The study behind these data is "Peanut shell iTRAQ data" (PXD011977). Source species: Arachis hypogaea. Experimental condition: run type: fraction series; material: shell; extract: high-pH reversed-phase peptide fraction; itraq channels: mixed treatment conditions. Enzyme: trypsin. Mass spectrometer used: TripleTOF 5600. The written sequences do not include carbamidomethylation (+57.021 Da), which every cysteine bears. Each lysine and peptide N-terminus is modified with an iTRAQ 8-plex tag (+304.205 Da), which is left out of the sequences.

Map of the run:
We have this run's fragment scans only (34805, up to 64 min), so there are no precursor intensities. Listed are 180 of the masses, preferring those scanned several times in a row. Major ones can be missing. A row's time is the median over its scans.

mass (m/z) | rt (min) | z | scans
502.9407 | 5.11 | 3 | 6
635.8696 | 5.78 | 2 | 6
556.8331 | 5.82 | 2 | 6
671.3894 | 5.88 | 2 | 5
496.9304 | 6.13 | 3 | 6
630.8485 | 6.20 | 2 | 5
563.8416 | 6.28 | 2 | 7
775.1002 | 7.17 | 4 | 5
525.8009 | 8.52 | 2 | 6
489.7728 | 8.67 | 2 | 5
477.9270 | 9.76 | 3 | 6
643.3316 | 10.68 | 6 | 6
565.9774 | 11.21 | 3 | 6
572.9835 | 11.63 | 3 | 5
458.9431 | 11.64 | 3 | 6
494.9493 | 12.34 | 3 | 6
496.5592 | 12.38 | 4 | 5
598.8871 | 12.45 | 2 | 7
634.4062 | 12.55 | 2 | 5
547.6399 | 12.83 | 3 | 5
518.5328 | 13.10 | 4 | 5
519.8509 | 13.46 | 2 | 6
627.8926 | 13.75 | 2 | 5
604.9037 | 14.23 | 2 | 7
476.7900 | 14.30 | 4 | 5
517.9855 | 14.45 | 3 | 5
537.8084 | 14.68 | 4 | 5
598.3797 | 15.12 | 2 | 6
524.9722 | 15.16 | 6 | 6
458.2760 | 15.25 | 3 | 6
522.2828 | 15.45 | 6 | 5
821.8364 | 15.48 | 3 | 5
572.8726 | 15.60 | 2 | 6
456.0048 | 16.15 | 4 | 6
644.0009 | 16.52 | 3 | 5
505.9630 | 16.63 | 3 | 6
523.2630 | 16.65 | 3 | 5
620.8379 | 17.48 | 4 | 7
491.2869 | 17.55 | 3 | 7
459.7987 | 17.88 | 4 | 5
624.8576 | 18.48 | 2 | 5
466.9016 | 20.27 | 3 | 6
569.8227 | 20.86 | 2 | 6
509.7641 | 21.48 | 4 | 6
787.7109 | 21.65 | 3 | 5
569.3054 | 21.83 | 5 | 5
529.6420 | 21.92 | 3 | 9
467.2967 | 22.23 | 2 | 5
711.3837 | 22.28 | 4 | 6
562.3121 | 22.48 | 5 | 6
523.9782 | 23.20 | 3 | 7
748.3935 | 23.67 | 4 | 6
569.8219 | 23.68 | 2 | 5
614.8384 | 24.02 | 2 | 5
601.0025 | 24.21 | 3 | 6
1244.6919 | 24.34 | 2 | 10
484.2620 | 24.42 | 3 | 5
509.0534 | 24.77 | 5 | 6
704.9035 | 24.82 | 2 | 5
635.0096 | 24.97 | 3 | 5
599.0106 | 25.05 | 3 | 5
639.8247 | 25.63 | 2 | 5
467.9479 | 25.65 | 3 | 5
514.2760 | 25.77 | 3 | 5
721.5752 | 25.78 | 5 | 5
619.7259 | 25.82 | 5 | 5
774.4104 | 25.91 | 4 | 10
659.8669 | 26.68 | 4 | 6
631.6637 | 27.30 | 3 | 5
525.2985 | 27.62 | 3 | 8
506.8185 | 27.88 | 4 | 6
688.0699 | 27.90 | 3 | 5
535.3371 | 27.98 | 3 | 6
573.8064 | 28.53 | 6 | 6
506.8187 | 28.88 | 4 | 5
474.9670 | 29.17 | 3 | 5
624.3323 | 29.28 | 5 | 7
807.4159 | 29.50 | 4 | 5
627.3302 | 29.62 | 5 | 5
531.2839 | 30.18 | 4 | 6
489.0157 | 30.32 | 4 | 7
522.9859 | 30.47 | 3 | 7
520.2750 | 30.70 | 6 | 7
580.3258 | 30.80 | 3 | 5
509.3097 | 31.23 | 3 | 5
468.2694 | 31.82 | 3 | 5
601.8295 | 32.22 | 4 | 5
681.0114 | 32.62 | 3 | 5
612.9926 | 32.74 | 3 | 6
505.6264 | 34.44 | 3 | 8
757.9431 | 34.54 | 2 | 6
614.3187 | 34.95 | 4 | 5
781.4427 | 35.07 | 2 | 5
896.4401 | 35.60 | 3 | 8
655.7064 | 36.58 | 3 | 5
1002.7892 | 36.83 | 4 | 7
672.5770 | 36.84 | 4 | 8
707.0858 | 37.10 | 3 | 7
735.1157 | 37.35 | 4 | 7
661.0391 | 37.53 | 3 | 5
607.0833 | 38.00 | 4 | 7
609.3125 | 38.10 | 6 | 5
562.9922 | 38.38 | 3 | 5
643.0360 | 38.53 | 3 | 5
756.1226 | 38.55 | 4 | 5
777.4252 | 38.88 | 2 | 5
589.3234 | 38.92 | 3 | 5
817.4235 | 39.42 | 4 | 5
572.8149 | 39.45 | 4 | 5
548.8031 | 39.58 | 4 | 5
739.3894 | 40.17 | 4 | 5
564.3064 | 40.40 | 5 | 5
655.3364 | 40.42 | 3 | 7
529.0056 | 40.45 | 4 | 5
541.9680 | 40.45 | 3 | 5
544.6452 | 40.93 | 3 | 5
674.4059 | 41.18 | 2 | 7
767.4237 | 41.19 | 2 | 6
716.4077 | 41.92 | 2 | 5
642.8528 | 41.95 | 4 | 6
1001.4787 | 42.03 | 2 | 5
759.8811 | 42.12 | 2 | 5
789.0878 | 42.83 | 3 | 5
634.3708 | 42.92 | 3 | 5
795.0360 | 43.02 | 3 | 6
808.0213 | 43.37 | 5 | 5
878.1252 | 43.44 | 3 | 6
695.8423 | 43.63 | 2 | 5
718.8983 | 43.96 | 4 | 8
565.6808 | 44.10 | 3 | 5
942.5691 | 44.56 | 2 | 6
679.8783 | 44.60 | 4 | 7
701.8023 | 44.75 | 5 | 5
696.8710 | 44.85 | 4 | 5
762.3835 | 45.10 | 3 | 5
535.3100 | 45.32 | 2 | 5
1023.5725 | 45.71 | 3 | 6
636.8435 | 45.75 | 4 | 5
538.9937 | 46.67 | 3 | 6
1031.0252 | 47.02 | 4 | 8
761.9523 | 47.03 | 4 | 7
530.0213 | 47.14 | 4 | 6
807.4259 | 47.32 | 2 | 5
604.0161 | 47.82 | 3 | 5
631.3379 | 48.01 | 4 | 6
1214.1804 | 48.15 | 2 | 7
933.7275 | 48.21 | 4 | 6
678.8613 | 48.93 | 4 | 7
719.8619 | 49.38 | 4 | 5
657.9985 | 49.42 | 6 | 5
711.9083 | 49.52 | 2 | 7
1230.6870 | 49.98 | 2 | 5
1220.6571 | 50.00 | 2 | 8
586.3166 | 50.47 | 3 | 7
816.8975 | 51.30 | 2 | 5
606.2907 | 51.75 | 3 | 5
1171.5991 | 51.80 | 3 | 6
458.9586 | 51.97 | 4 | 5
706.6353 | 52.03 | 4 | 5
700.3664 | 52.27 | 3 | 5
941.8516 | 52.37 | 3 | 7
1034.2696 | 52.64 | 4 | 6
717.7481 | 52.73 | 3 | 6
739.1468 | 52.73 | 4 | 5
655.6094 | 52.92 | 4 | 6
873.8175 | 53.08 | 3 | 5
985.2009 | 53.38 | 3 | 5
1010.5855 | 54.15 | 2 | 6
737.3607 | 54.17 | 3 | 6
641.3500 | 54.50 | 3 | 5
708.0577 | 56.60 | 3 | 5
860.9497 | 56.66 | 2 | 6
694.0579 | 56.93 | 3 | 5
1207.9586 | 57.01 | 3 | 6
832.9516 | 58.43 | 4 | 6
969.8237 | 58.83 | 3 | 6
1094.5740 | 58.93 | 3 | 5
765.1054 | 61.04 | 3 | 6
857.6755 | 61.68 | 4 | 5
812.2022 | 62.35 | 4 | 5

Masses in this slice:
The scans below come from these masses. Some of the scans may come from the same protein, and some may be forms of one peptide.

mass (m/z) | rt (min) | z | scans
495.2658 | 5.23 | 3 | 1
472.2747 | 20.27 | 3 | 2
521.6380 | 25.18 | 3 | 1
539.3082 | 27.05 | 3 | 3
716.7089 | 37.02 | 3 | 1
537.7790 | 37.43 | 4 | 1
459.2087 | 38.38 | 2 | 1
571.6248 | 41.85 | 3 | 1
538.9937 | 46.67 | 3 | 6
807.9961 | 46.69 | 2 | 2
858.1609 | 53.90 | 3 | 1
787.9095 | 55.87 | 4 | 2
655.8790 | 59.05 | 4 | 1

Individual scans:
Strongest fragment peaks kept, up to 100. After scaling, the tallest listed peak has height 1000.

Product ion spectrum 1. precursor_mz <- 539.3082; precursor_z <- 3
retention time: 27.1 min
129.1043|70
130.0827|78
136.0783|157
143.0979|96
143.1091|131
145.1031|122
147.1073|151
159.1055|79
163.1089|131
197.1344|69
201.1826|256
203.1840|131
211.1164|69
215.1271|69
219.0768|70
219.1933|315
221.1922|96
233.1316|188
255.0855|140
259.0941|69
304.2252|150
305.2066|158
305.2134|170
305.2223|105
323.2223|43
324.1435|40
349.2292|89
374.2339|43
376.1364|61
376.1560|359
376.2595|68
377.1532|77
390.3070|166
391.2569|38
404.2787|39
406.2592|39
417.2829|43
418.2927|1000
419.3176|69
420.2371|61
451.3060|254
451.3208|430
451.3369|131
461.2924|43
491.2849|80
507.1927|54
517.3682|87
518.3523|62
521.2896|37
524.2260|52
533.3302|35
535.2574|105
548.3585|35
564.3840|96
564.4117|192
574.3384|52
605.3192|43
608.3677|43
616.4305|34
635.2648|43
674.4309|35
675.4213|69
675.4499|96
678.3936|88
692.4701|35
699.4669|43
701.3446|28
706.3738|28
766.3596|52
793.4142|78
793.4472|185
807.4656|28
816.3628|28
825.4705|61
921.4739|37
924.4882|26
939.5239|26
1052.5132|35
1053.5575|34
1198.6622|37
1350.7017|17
ID: IPYDMQIK
Est. probability: 95%
Ion assignments: 136.08 = immonium Y, 305.21 = tag ion, 376.16 = int(PYD), 390.31 = a1, 418.29 = b1, 451.32 = y1, 507.19 = int(PYDM), 564.41 = y2, 675.45 = y3-17, 692.47 = y3, 793.45 = b4, 924.49 = b5, 1198.66 = y7

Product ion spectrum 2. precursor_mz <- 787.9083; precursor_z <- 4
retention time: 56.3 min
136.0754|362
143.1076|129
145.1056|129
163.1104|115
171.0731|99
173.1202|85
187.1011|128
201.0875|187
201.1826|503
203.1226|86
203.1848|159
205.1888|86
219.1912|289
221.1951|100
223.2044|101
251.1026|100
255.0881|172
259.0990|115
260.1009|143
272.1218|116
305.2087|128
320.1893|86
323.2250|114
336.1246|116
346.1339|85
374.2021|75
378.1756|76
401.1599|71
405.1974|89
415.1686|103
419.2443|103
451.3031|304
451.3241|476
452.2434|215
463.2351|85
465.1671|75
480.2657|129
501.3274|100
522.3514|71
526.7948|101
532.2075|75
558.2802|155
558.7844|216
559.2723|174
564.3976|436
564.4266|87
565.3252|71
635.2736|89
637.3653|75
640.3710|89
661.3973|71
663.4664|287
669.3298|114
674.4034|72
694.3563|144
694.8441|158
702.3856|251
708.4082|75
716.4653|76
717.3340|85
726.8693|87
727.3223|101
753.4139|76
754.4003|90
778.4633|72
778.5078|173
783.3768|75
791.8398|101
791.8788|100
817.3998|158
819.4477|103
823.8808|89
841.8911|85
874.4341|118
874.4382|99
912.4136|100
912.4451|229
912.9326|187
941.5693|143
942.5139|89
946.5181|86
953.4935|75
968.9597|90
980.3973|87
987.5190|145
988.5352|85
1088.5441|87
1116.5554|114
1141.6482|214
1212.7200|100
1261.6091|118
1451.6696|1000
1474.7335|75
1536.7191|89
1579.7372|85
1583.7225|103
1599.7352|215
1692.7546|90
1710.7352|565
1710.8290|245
ID: M(+15.99)IHN(+0.98)GIEYGDMQLIAEAYDVLK
Est. probability: 98%
Ion assignments: 136.08 = immonium Y, 272.12 = int(AEA), 305.21 = tag ion, 451.32 = y1, 452.24 = b1, 501.33 = b2-64, 558.78 = b7^2+, 564.40 = y2, 565.33 = b2, 663.47 = y3, 674.40 = a3, 702.39 = b3, 717.33 = b10-18^2+, 753.41 = b4-64, 778.51 = y4, 817.40 = b4, 874.44 = b5, 912.45 = b13^2+, 941.57 = y5, 968.96 = b14^2+, 987.52 = b6, 1116.56 = b7, 1141.65 = y7, 1261.61 = b8-18, 1451.67 = b10, 1692.75 = b12-18, 1710.74 = b12

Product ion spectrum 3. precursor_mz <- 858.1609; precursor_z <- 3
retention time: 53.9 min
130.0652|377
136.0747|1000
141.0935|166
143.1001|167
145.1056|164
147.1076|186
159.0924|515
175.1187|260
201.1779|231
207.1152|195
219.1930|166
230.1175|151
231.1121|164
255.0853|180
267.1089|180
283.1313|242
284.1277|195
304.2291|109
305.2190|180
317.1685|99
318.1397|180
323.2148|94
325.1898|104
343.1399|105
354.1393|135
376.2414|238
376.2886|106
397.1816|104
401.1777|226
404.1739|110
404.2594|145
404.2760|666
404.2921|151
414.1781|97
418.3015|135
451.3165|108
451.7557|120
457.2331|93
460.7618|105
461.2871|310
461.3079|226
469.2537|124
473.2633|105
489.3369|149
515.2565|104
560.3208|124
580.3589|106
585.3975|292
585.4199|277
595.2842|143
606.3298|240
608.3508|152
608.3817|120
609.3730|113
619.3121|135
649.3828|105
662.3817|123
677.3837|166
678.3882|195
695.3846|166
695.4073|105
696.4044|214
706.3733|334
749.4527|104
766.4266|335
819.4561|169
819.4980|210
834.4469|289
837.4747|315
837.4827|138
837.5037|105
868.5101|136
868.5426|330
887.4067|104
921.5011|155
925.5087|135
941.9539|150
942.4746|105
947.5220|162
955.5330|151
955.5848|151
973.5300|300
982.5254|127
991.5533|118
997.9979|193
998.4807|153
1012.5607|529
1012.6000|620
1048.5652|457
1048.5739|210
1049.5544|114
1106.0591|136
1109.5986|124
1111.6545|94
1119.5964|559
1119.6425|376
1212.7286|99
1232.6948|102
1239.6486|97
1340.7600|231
ID: ALCGLTAGAIGATVGSPADLALIR
Est. probability: 99%
Ion assignments: 175.12 = y1, 489.34 = b2, 585.40 = y5, 678.39 = a4, 706.37 = b4, 819.46 = b5, 868.51 = y8, 925.51 = y20-17^2+, 973.53 = b7-18, 991.55 = b7, 1012.56 = y10, 1048.57 = b8, 1111.65 = y11, 1119.60 = b9, 1232.69 = b10, 1340.76 = y14

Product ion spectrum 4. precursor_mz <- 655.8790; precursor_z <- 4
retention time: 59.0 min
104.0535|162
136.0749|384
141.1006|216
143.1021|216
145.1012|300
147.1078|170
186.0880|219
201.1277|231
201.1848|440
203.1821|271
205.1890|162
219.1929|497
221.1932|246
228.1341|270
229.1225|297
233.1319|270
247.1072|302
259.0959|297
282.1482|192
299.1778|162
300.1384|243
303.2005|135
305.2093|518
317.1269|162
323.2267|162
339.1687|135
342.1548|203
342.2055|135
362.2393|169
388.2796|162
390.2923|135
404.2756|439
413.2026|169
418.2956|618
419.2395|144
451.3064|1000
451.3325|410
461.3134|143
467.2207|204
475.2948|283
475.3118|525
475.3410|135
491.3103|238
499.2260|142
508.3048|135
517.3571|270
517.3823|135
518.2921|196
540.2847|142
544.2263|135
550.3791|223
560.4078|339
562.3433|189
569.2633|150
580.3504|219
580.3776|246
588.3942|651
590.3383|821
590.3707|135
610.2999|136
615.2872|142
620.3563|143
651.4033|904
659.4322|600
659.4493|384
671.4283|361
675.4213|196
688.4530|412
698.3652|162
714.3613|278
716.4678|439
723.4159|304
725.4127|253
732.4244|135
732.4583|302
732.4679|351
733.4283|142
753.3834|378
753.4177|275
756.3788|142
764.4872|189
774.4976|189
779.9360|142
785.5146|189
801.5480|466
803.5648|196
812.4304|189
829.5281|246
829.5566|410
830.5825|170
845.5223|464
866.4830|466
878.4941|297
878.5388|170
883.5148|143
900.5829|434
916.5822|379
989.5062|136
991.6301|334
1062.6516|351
ID: IGLAGLAVM(+15.99)GQNLALNIAEK
Est. probability: 99%
Ion assignments: 104.05 = immonium M, 418.30 = b1, 475.31 = b2, 560.41 = a3, 562.34 = y2-18, 580.35 = y2, 588.39 = b3, 651.40 = y3, 659.43 = b4, 716.47 = b5, 764.49 = y4, 801.55 = a6, 829.56 = b6, 878.54 = y5, 900.58 = b7, 1062.65 = y7

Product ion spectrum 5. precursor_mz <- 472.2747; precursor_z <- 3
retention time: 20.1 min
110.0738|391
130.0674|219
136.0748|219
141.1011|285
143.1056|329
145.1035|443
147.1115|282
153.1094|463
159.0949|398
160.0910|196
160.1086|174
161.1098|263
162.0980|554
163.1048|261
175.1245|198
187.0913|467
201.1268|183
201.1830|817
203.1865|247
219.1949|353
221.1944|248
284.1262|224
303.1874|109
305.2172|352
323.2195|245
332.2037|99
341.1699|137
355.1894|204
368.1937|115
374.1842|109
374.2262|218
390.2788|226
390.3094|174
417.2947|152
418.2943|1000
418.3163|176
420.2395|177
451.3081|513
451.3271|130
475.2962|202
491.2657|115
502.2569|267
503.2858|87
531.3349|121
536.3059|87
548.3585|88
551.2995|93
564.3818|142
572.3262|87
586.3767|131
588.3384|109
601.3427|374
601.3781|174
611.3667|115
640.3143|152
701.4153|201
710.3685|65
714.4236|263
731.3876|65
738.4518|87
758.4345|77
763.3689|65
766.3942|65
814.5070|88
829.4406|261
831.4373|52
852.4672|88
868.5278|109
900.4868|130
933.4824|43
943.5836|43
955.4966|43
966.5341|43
ID: LPAN(+0.98)LVQAQR
Est. probability: 95%
Ion assignments: 390.31 = a1, 418.29 = b1, 586.38 = b3, 601.34 = y5, 701.42 = b4, 714.42 = y6, 814.51 = b5, 829.44 = y7, 900.49 = y8

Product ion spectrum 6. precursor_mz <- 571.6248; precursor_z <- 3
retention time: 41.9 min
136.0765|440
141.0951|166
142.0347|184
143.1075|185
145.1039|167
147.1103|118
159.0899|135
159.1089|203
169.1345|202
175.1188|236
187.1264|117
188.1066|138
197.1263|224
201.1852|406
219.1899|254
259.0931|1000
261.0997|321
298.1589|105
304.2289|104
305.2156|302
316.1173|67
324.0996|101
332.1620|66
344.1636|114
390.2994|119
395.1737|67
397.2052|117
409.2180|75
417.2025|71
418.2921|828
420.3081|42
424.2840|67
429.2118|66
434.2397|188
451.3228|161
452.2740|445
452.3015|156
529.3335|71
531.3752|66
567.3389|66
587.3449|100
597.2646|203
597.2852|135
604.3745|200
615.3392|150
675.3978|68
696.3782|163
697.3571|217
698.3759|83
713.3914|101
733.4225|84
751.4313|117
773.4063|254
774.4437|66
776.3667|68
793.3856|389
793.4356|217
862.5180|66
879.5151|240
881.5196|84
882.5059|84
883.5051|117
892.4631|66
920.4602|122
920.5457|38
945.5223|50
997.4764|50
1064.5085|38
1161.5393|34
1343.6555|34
ID: FYTGFPVYCVR
Est. probability: 99%
Ion assignments: 136.08 = immonium Y, 175.12 = y1, 397.21 = y6^2+, 424.28 = a1, 452.27 = b1, 587.34 = a2, 597.29 = y4, 615.34 = b2, 698.38 = b3-18, 773.41 = b4, 776.37 = y6-17, 793.39 = y6, 920.46 = b5, 997.48 = y8

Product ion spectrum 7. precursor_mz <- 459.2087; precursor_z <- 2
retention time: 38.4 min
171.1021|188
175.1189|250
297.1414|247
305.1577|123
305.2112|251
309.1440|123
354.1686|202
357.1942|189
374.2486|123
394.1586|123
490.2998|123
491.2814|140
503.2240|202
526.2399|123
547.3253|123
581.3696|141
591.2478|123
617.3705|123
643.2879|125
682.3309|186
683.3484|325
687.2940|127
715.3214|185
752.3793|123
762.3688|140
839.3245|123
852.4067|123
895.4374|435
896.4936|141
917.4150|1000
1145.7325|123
ID: not identified

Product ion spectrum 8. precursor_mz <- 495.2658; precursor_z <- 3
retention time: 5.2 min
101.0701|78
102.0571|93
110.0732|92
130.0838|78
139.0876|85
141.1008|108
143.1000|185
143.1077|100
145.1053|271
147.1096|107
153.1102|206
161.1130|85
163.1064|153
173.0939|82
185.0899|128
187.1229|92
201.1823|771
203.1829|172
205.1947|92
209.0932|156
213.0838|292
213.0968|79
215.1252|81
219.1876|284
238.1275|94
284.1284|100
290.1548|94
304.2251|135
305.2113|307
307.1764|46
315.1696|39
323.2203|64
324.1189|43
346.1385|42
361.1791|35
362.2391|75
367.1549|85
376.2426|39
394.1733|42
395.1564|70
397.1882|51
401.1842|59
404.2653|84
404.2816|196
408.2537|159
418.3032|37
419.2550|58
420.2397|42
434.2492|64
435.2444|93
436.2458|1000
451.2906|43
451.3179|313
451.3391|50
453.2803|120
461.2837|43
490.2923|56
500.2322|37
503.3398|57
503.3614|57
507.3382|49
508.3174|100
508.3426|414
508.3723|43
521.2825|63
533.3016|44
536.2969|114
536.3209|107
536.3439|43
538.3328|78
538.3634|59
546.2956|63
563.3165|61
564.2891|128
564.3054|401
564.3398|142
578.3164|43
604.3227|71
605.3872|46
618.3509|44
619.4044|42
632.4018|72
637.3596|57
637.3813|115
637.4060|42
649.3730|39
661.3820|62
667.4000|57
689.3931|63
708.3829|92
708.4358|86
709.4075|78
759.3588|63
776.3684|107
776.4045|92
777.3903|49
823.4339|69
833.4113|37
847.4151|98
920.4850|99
ID: MQPDAEGK
Est. probability: 99%
Ion assignments: 101.07 = immonium Q, 305.21 = tag ion, 408.25 = a1, 436.25 = b1, 451.32 = y1, 508.34 = y2, 536.32 = a2, 546.30 = b2-18, 564.31 = b2, 637.38 = y3, 759.36 = b4-17, 776.40 = b4, 823.43 = y5, 847.42 = b5, 920.49 = y6

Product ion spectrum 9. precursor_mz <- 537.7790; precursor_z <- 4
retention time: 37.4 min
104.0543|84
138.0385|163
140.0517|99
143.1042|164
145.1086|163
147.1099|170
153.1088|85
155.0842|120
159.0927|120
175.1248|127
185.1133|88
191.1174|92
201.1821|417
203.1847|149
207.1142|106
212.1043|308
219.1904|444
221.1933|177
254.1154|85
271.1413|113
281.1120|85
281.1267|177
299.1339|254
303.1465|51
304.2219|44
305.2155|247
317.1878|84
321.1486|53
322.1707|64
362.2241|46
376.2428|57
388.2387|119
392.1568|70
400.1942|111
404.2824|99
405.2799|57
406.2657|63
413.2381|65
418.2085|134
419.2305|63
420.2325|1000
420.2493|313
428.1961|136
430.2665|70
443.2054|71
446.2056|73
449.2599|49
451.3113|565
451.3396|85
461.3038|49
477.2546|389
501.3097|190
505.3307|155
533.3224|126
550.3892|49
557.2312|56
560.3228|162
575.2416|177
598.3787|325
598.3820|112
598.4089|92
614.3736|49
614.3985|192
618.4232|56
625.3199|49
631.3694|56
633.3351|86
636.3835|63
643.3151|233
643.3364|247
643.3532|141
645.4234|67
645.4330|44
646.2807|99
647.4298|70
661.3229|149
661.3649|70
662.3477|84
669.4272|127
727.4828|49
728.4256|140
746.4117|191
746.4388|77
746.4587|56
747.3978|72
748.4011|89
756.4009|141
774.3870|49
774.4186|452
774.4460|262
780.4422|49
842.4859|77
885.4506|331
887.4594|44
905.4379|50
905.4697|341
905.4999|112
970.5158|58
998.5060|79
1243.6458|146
ID: N(+0.98)GPSLMPGGSFEAFK
Est. probability: 99%
Ion assignments: 104.05 = immonium M, 420.23 = b1, 449.26 = a2, 451.31 = y1, 477.25 = b2, 575.24 = int(PGGSFE), 598.38 = y2, 643.34 = b4-18, 756.40 = b5-18, 774.42 = b5, 780.44 = y4-18, 887.46 = b6-18, 905.47 = b6, 1243.65 = y9

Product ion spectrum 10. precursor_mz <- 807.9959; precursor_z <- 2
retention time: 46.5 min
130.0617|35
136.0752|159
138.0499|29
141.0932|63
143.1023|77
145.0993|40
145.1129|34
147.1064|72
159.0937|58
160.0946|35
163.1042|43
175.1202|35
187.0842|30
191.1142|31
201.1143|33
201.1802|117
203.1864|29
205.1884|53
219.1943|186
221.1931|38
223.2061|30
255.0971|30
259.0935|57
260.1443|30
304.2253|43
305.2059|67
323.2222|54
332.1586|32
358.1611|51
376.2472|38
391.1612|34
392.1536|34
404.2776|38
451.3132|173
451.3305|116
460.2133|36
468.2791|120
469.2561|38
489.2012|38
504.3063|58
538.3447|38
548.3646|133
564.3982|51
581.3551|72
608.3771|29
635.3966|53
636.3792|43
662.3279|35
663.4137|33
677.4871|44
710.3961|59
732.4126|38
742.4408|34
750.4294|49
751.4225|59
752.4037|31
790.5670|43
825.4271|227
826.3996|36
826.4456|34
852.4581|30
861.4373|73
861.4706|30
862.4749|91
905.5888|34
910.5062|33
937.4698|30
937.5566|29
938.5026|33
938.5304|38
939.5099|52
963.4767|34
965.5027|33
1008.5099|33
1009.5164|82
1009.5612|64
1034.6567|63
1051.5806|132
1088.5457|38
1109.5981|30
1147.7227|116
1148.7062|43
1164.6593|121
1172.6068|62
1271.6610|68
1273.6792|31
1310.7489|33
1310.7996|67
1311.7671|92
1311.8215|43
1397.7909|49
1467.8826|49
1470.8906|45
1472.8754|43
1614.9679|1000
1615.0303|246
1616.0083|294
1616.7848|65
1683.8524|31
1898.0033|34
ID: YIEDILLK
Est. probability: 99%
Ion assignments: 136.08 = immonium Y, 358.16 = int(IED), 451.31 = y1, 468.28 = b1, 564.40 = y2, 581.36 = b2, 677.49 = y3, 710.40 = b3, 790.57 = y4, 825.43 = b4, 905.59 = y5, 910.51 = a5, 938.50 = b5, 1034.66 = y6, 1051.58 = b6, 1147.72 = y7, 1164.66 = b7

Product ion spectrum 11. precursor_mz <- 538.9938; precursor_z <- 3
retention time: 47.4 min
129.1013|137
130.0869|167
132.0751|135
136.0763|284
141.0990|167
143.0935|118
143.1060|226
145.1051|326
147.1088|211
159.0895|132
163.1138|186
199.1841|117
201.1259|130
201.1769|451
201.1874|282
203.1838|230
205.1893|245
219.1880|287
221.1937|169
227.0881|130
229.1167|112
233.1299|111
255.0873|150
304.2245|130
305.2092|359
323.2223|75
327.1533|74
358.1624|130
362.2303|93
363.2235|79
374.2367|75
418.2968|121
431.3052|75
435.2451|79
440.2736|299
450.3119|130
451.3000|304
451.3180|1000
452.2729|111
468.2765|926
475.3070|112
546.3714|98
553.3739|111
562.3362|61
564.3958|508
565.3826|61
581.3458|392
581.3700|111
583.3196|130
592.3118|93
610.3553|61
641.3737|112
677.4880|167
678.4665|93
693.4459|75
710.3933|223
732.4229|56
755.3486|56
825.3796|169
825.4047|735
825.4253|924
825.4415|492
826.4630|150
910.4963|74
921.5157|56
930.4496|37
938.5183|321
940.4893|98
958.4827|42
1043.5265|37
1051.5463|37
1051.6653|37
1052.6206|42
Same neutral mass as scan 10, in a different charge state. Recurring here: scan 10's b1, b3, b4, b5, y1, y2 and y3.
ID: YIEDILLK
Est. probability: 99%
Ion assignments: 136.08 = immonium Y, 358.16 = int(IED), 440.27 = a1, 451.32 = y1, 468.28 = b1, 553.37 = a2, 564.40 = y2, 581.37 = b2, 677.49 = y3, 710.39 = b3, 825.43 = b4, 938.52 = b5

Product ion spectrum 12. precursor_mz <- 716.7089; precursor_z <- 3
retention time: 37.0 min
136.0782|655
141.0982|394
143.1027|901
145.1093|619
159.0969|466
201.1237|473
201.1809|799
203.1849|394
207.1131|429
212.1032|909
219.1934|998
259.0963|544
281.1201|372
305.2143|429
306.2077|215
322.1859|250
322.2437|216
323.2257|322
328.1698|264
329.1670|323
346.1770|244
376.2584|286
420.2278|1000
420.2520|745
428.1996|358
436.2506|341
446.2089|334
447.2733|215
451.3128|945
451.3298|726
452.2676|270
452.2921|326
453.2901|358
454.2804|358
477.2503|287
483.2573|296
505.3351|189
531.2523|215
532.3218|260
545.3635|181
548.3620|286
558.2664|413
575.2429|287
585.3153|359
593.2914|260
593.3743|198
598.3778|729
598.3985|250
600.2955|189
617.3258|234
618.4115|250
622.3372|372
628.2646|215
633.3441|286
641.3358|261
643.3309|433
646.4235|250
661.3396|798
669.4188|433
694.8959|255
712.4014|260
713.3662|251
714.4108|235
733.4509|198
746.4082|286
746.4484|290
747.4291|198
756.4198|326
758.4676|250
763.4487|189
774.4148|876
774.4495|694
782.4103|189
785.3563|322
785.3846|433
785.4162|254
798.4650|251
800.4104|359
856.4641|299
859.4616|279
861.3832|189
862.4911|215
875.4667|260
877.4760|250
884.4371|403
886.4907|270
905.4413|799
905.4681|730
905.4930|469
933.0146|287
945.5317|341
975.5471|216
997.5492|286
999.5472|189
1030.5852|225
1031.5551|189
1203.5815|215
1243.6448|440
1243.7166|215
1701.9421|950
Same neutral mass as scan 9, at another charge and at about the same time. Shared peaks include that scan's b1, b2, b5, b6, y1, y2 and y9.
ID: N(+0.98)GPSLMPGGSFEAFK
Est. probability: 99%
Ion assignments: 420.23 = b1, 451.31 = y1, 477.25 = b2, 598.38 = y2, 622.34 = y9^2+, 633.34 = a4, 643.33 = b4-18, 661.34 = b4, 669.42 = y3, 756.42 = b5-18, 774.41 = b5, 798.47 = y4, 905.47 = b6, 945.53 = y5, 1203.58 = b10, 1243.64 = y9

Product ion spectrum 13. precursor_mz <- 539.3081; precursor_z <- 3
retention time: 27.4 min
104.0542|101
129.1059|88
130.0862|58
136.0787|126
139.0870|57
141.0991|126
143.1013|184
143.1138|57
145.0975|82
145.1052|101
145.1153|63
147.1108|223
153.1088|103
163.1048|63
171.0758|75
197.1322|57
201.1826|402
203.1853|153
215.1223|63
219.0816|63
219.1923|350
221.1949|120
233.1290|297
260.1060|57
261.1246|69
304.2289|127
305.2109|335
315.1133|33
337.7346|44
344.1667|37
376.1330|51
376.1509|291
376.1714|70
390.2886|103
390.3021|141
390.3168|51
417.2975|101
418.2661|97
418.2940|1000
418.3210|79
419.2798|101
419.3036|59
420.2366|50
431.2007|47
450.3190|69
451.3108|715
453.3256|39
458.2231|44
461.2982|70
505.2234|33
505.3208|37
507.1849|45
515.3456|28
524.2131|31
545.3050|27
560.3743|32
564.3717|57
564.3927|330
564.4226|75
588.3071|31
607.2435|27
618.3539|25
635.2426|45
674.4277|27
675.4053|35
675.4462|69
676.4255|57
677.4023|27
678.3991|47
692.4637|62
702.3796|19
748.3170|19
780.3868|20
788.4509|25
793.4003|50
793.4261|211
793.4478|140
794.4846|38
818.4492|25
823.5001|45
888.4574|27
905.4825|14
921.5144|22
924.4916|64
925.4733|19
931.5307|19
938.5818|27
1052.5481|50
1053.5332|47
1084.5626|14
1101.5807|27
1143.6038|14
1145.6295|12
Same precursor as scan 1 and at about the same time. The peaks in common include scan 1's b1, b4, b5, y1 and y3.
ID: IPYDMQIK
Est. probability: 99%
Ion assignments: 104.05 = immonium M, 305.21 = tag ion, 376.15 = int(PYD), 390.30 = a1, 418.29 = b1, 451.31 = y1, 507.18 = int(PYDM), 515.35 = b2, 564.39 = y2, 635.24 = int(PYDMQ), 675.45 = y3-17, 692.46 = y3, 793.45 = b4, 823.50 = y4, 921.51 = y5-17, 924.49 = b5, 1052.55 = b6, 1084.56 = y6-17, 1101.58 = y6

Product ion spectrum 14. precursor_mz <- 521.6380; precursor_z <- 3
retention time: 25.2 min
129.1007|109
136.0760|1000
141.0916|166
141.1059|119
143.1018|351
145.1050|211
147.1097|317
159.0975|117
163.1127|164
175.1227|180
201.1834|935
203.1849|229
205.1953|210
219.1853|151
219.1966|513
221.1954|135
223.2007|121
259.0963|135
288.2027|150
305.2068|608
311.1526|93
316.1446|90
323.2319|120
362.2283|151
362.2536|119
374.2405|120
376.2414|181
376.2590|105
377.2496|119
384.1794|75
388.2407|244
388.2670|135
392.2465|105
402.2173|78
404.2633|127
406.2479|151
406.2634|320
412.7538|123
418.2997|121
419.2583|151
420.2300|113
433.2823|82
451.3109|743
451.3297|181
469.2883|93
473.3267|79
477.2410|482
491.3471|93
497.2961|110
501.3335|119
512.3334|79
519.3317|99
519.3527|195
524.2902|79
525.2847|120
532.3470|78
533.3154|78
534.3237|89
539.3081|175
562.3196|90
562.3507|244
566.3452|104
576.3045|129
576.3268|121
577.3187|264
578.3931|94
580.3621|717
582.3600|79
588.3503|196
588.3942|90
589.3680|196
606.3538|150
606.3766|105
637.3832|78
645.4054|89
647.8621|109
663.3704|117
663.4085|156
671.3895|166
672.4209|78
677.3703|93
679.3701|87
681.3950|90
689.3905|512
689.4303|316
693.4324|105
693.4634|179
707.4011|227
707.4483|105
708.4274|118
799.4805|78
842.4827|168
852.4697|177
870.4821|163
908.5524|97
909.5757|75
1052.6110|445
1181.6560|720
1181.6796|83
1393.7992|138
ID: TLSTYLEK
Est. probability: 98%
Ion assignments: 136.08 = immonium Y, 406.26 = b1, 451.31 = y1, 491.35 = a2, 501.33 = b2-18, 519.35 = b2, 562.35 = y2-18, 580.36 = y2, 606.38 = b3, 693.43 = y3, 852.47 = b5-18, 870.48 = b5

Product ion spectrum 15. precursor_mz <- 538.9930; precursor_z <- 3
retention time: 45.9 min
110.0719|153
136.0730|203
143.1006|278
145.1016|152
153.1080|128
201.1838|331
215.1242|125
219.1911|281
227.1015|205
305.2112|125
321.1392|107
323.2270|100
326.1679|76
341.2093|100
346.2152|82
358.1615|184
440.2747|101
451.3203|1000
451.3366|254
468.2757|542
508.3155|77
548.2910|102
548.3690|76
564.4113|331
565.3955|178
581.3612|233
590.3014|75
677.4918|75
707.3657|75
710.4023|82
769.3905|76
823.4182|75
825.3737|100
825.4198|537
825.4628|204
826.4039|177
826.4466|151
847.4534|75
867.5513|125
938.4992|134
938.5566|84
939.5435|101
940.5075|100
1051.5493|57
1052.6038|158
Same precursor as scan 11. Recurring here: scan 11's b1, b2, b3, b4, b5, y1 and y3.
ID: YIEDILLK
Est. probability: 99%
Ion assignments: 136.07 = immonium Y, 305.21 = tag ion, 358.16 = int(IED), 440.27 = a1, 451.32 = y1, 468.28 = b1, 564.41 = y2, 581.36 = b2, 677.49 = y3, 710.40 = b3, 825.42 = b4, 938.50 = b5

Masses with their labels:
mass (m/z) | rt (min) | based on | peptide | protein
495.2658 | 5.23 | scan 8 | MQPDAEGK | Mitochondrial dicarboxylate/tricarboxylate transporter DTC (A0A444XBQ4)
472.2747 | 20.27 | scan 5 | LPAN(+0.98)LVQAQR | 6-phosphogluconate dehydrogenase, decarboxylating (A0A445B2A8)
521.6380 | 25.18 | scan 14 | TLSTYLEK | a variant or close relative of 6-phosphogluconate dehydrogenase, decarboxylating (A0A445B2A8)
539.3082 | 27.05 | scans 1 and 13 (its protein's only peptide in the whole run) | IPYDMQIK | petA (rests on one peptide)
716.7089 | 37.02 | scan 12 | N(+0.98)GPSLMPGGSFEAFK | a variant or close relative of 6-phosphogluconate dehydrogenase, decarboxylating (A0A445B2A8)
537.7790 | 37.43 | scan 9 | N(+0.98)GPSLMPGGSFEAFK | a variant or close relative of 6-phosphogluconate dehydrogenase, decarboxylating (A0A445B2A8)
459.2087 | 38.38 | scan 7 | no label | -
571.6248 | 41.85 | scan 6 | FYTGFPVYCVR | Mitochondrial dicarboxylate/tricarboxylate transporter DTC (A0A444XBQ4)
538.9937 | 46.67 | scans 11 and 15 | YIEDILLK | 6-phosphogluconate dehydrogenase, decarboxylating (A0A445B2A8)
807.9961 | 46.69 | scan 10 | YIEDILLK | 6-phosphogluconate dehydrogenase, decarboxylating (A0A445B2A8)
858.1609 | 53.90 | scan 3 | ALCGLTAGAIGATVGSPADLALIR | Mitochondrial dicarboxylate/tricarboxylate transporter DTC (A0A444XBQ4)
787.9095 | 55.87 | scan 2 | M(+15.99)IHN(+0.98)GIEYGDMQLIAEAYDVLK | 6-phosphogluconate dehydrogenase, decarboxylating (A0A445B2A8)
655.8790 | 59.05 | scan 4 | IGLAGLAVM(+15.99)GQNLALNIAEK | 6-phosphogluconate dehydrogenase, decarboxylating (A0A445B2A8)

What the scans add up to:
- Scans 2, 4, 5, 9, 10, 11, 12, 14 and 15: 6 peptides of 6-phosphogluconate dehydrogenase, decarboxylating (Ahy_A10g047332, A0A445B2A8) or of its close relatives.
- Scans 3, 6 and 8: 3 peptides of Mitochondrial dicarboxylate/tricarboxylate transporter DTC (Ahy_B10g106520, A0A444XBQ4). These scans cover residues 113-136, 239-246 and 268-278 of its 302 residues.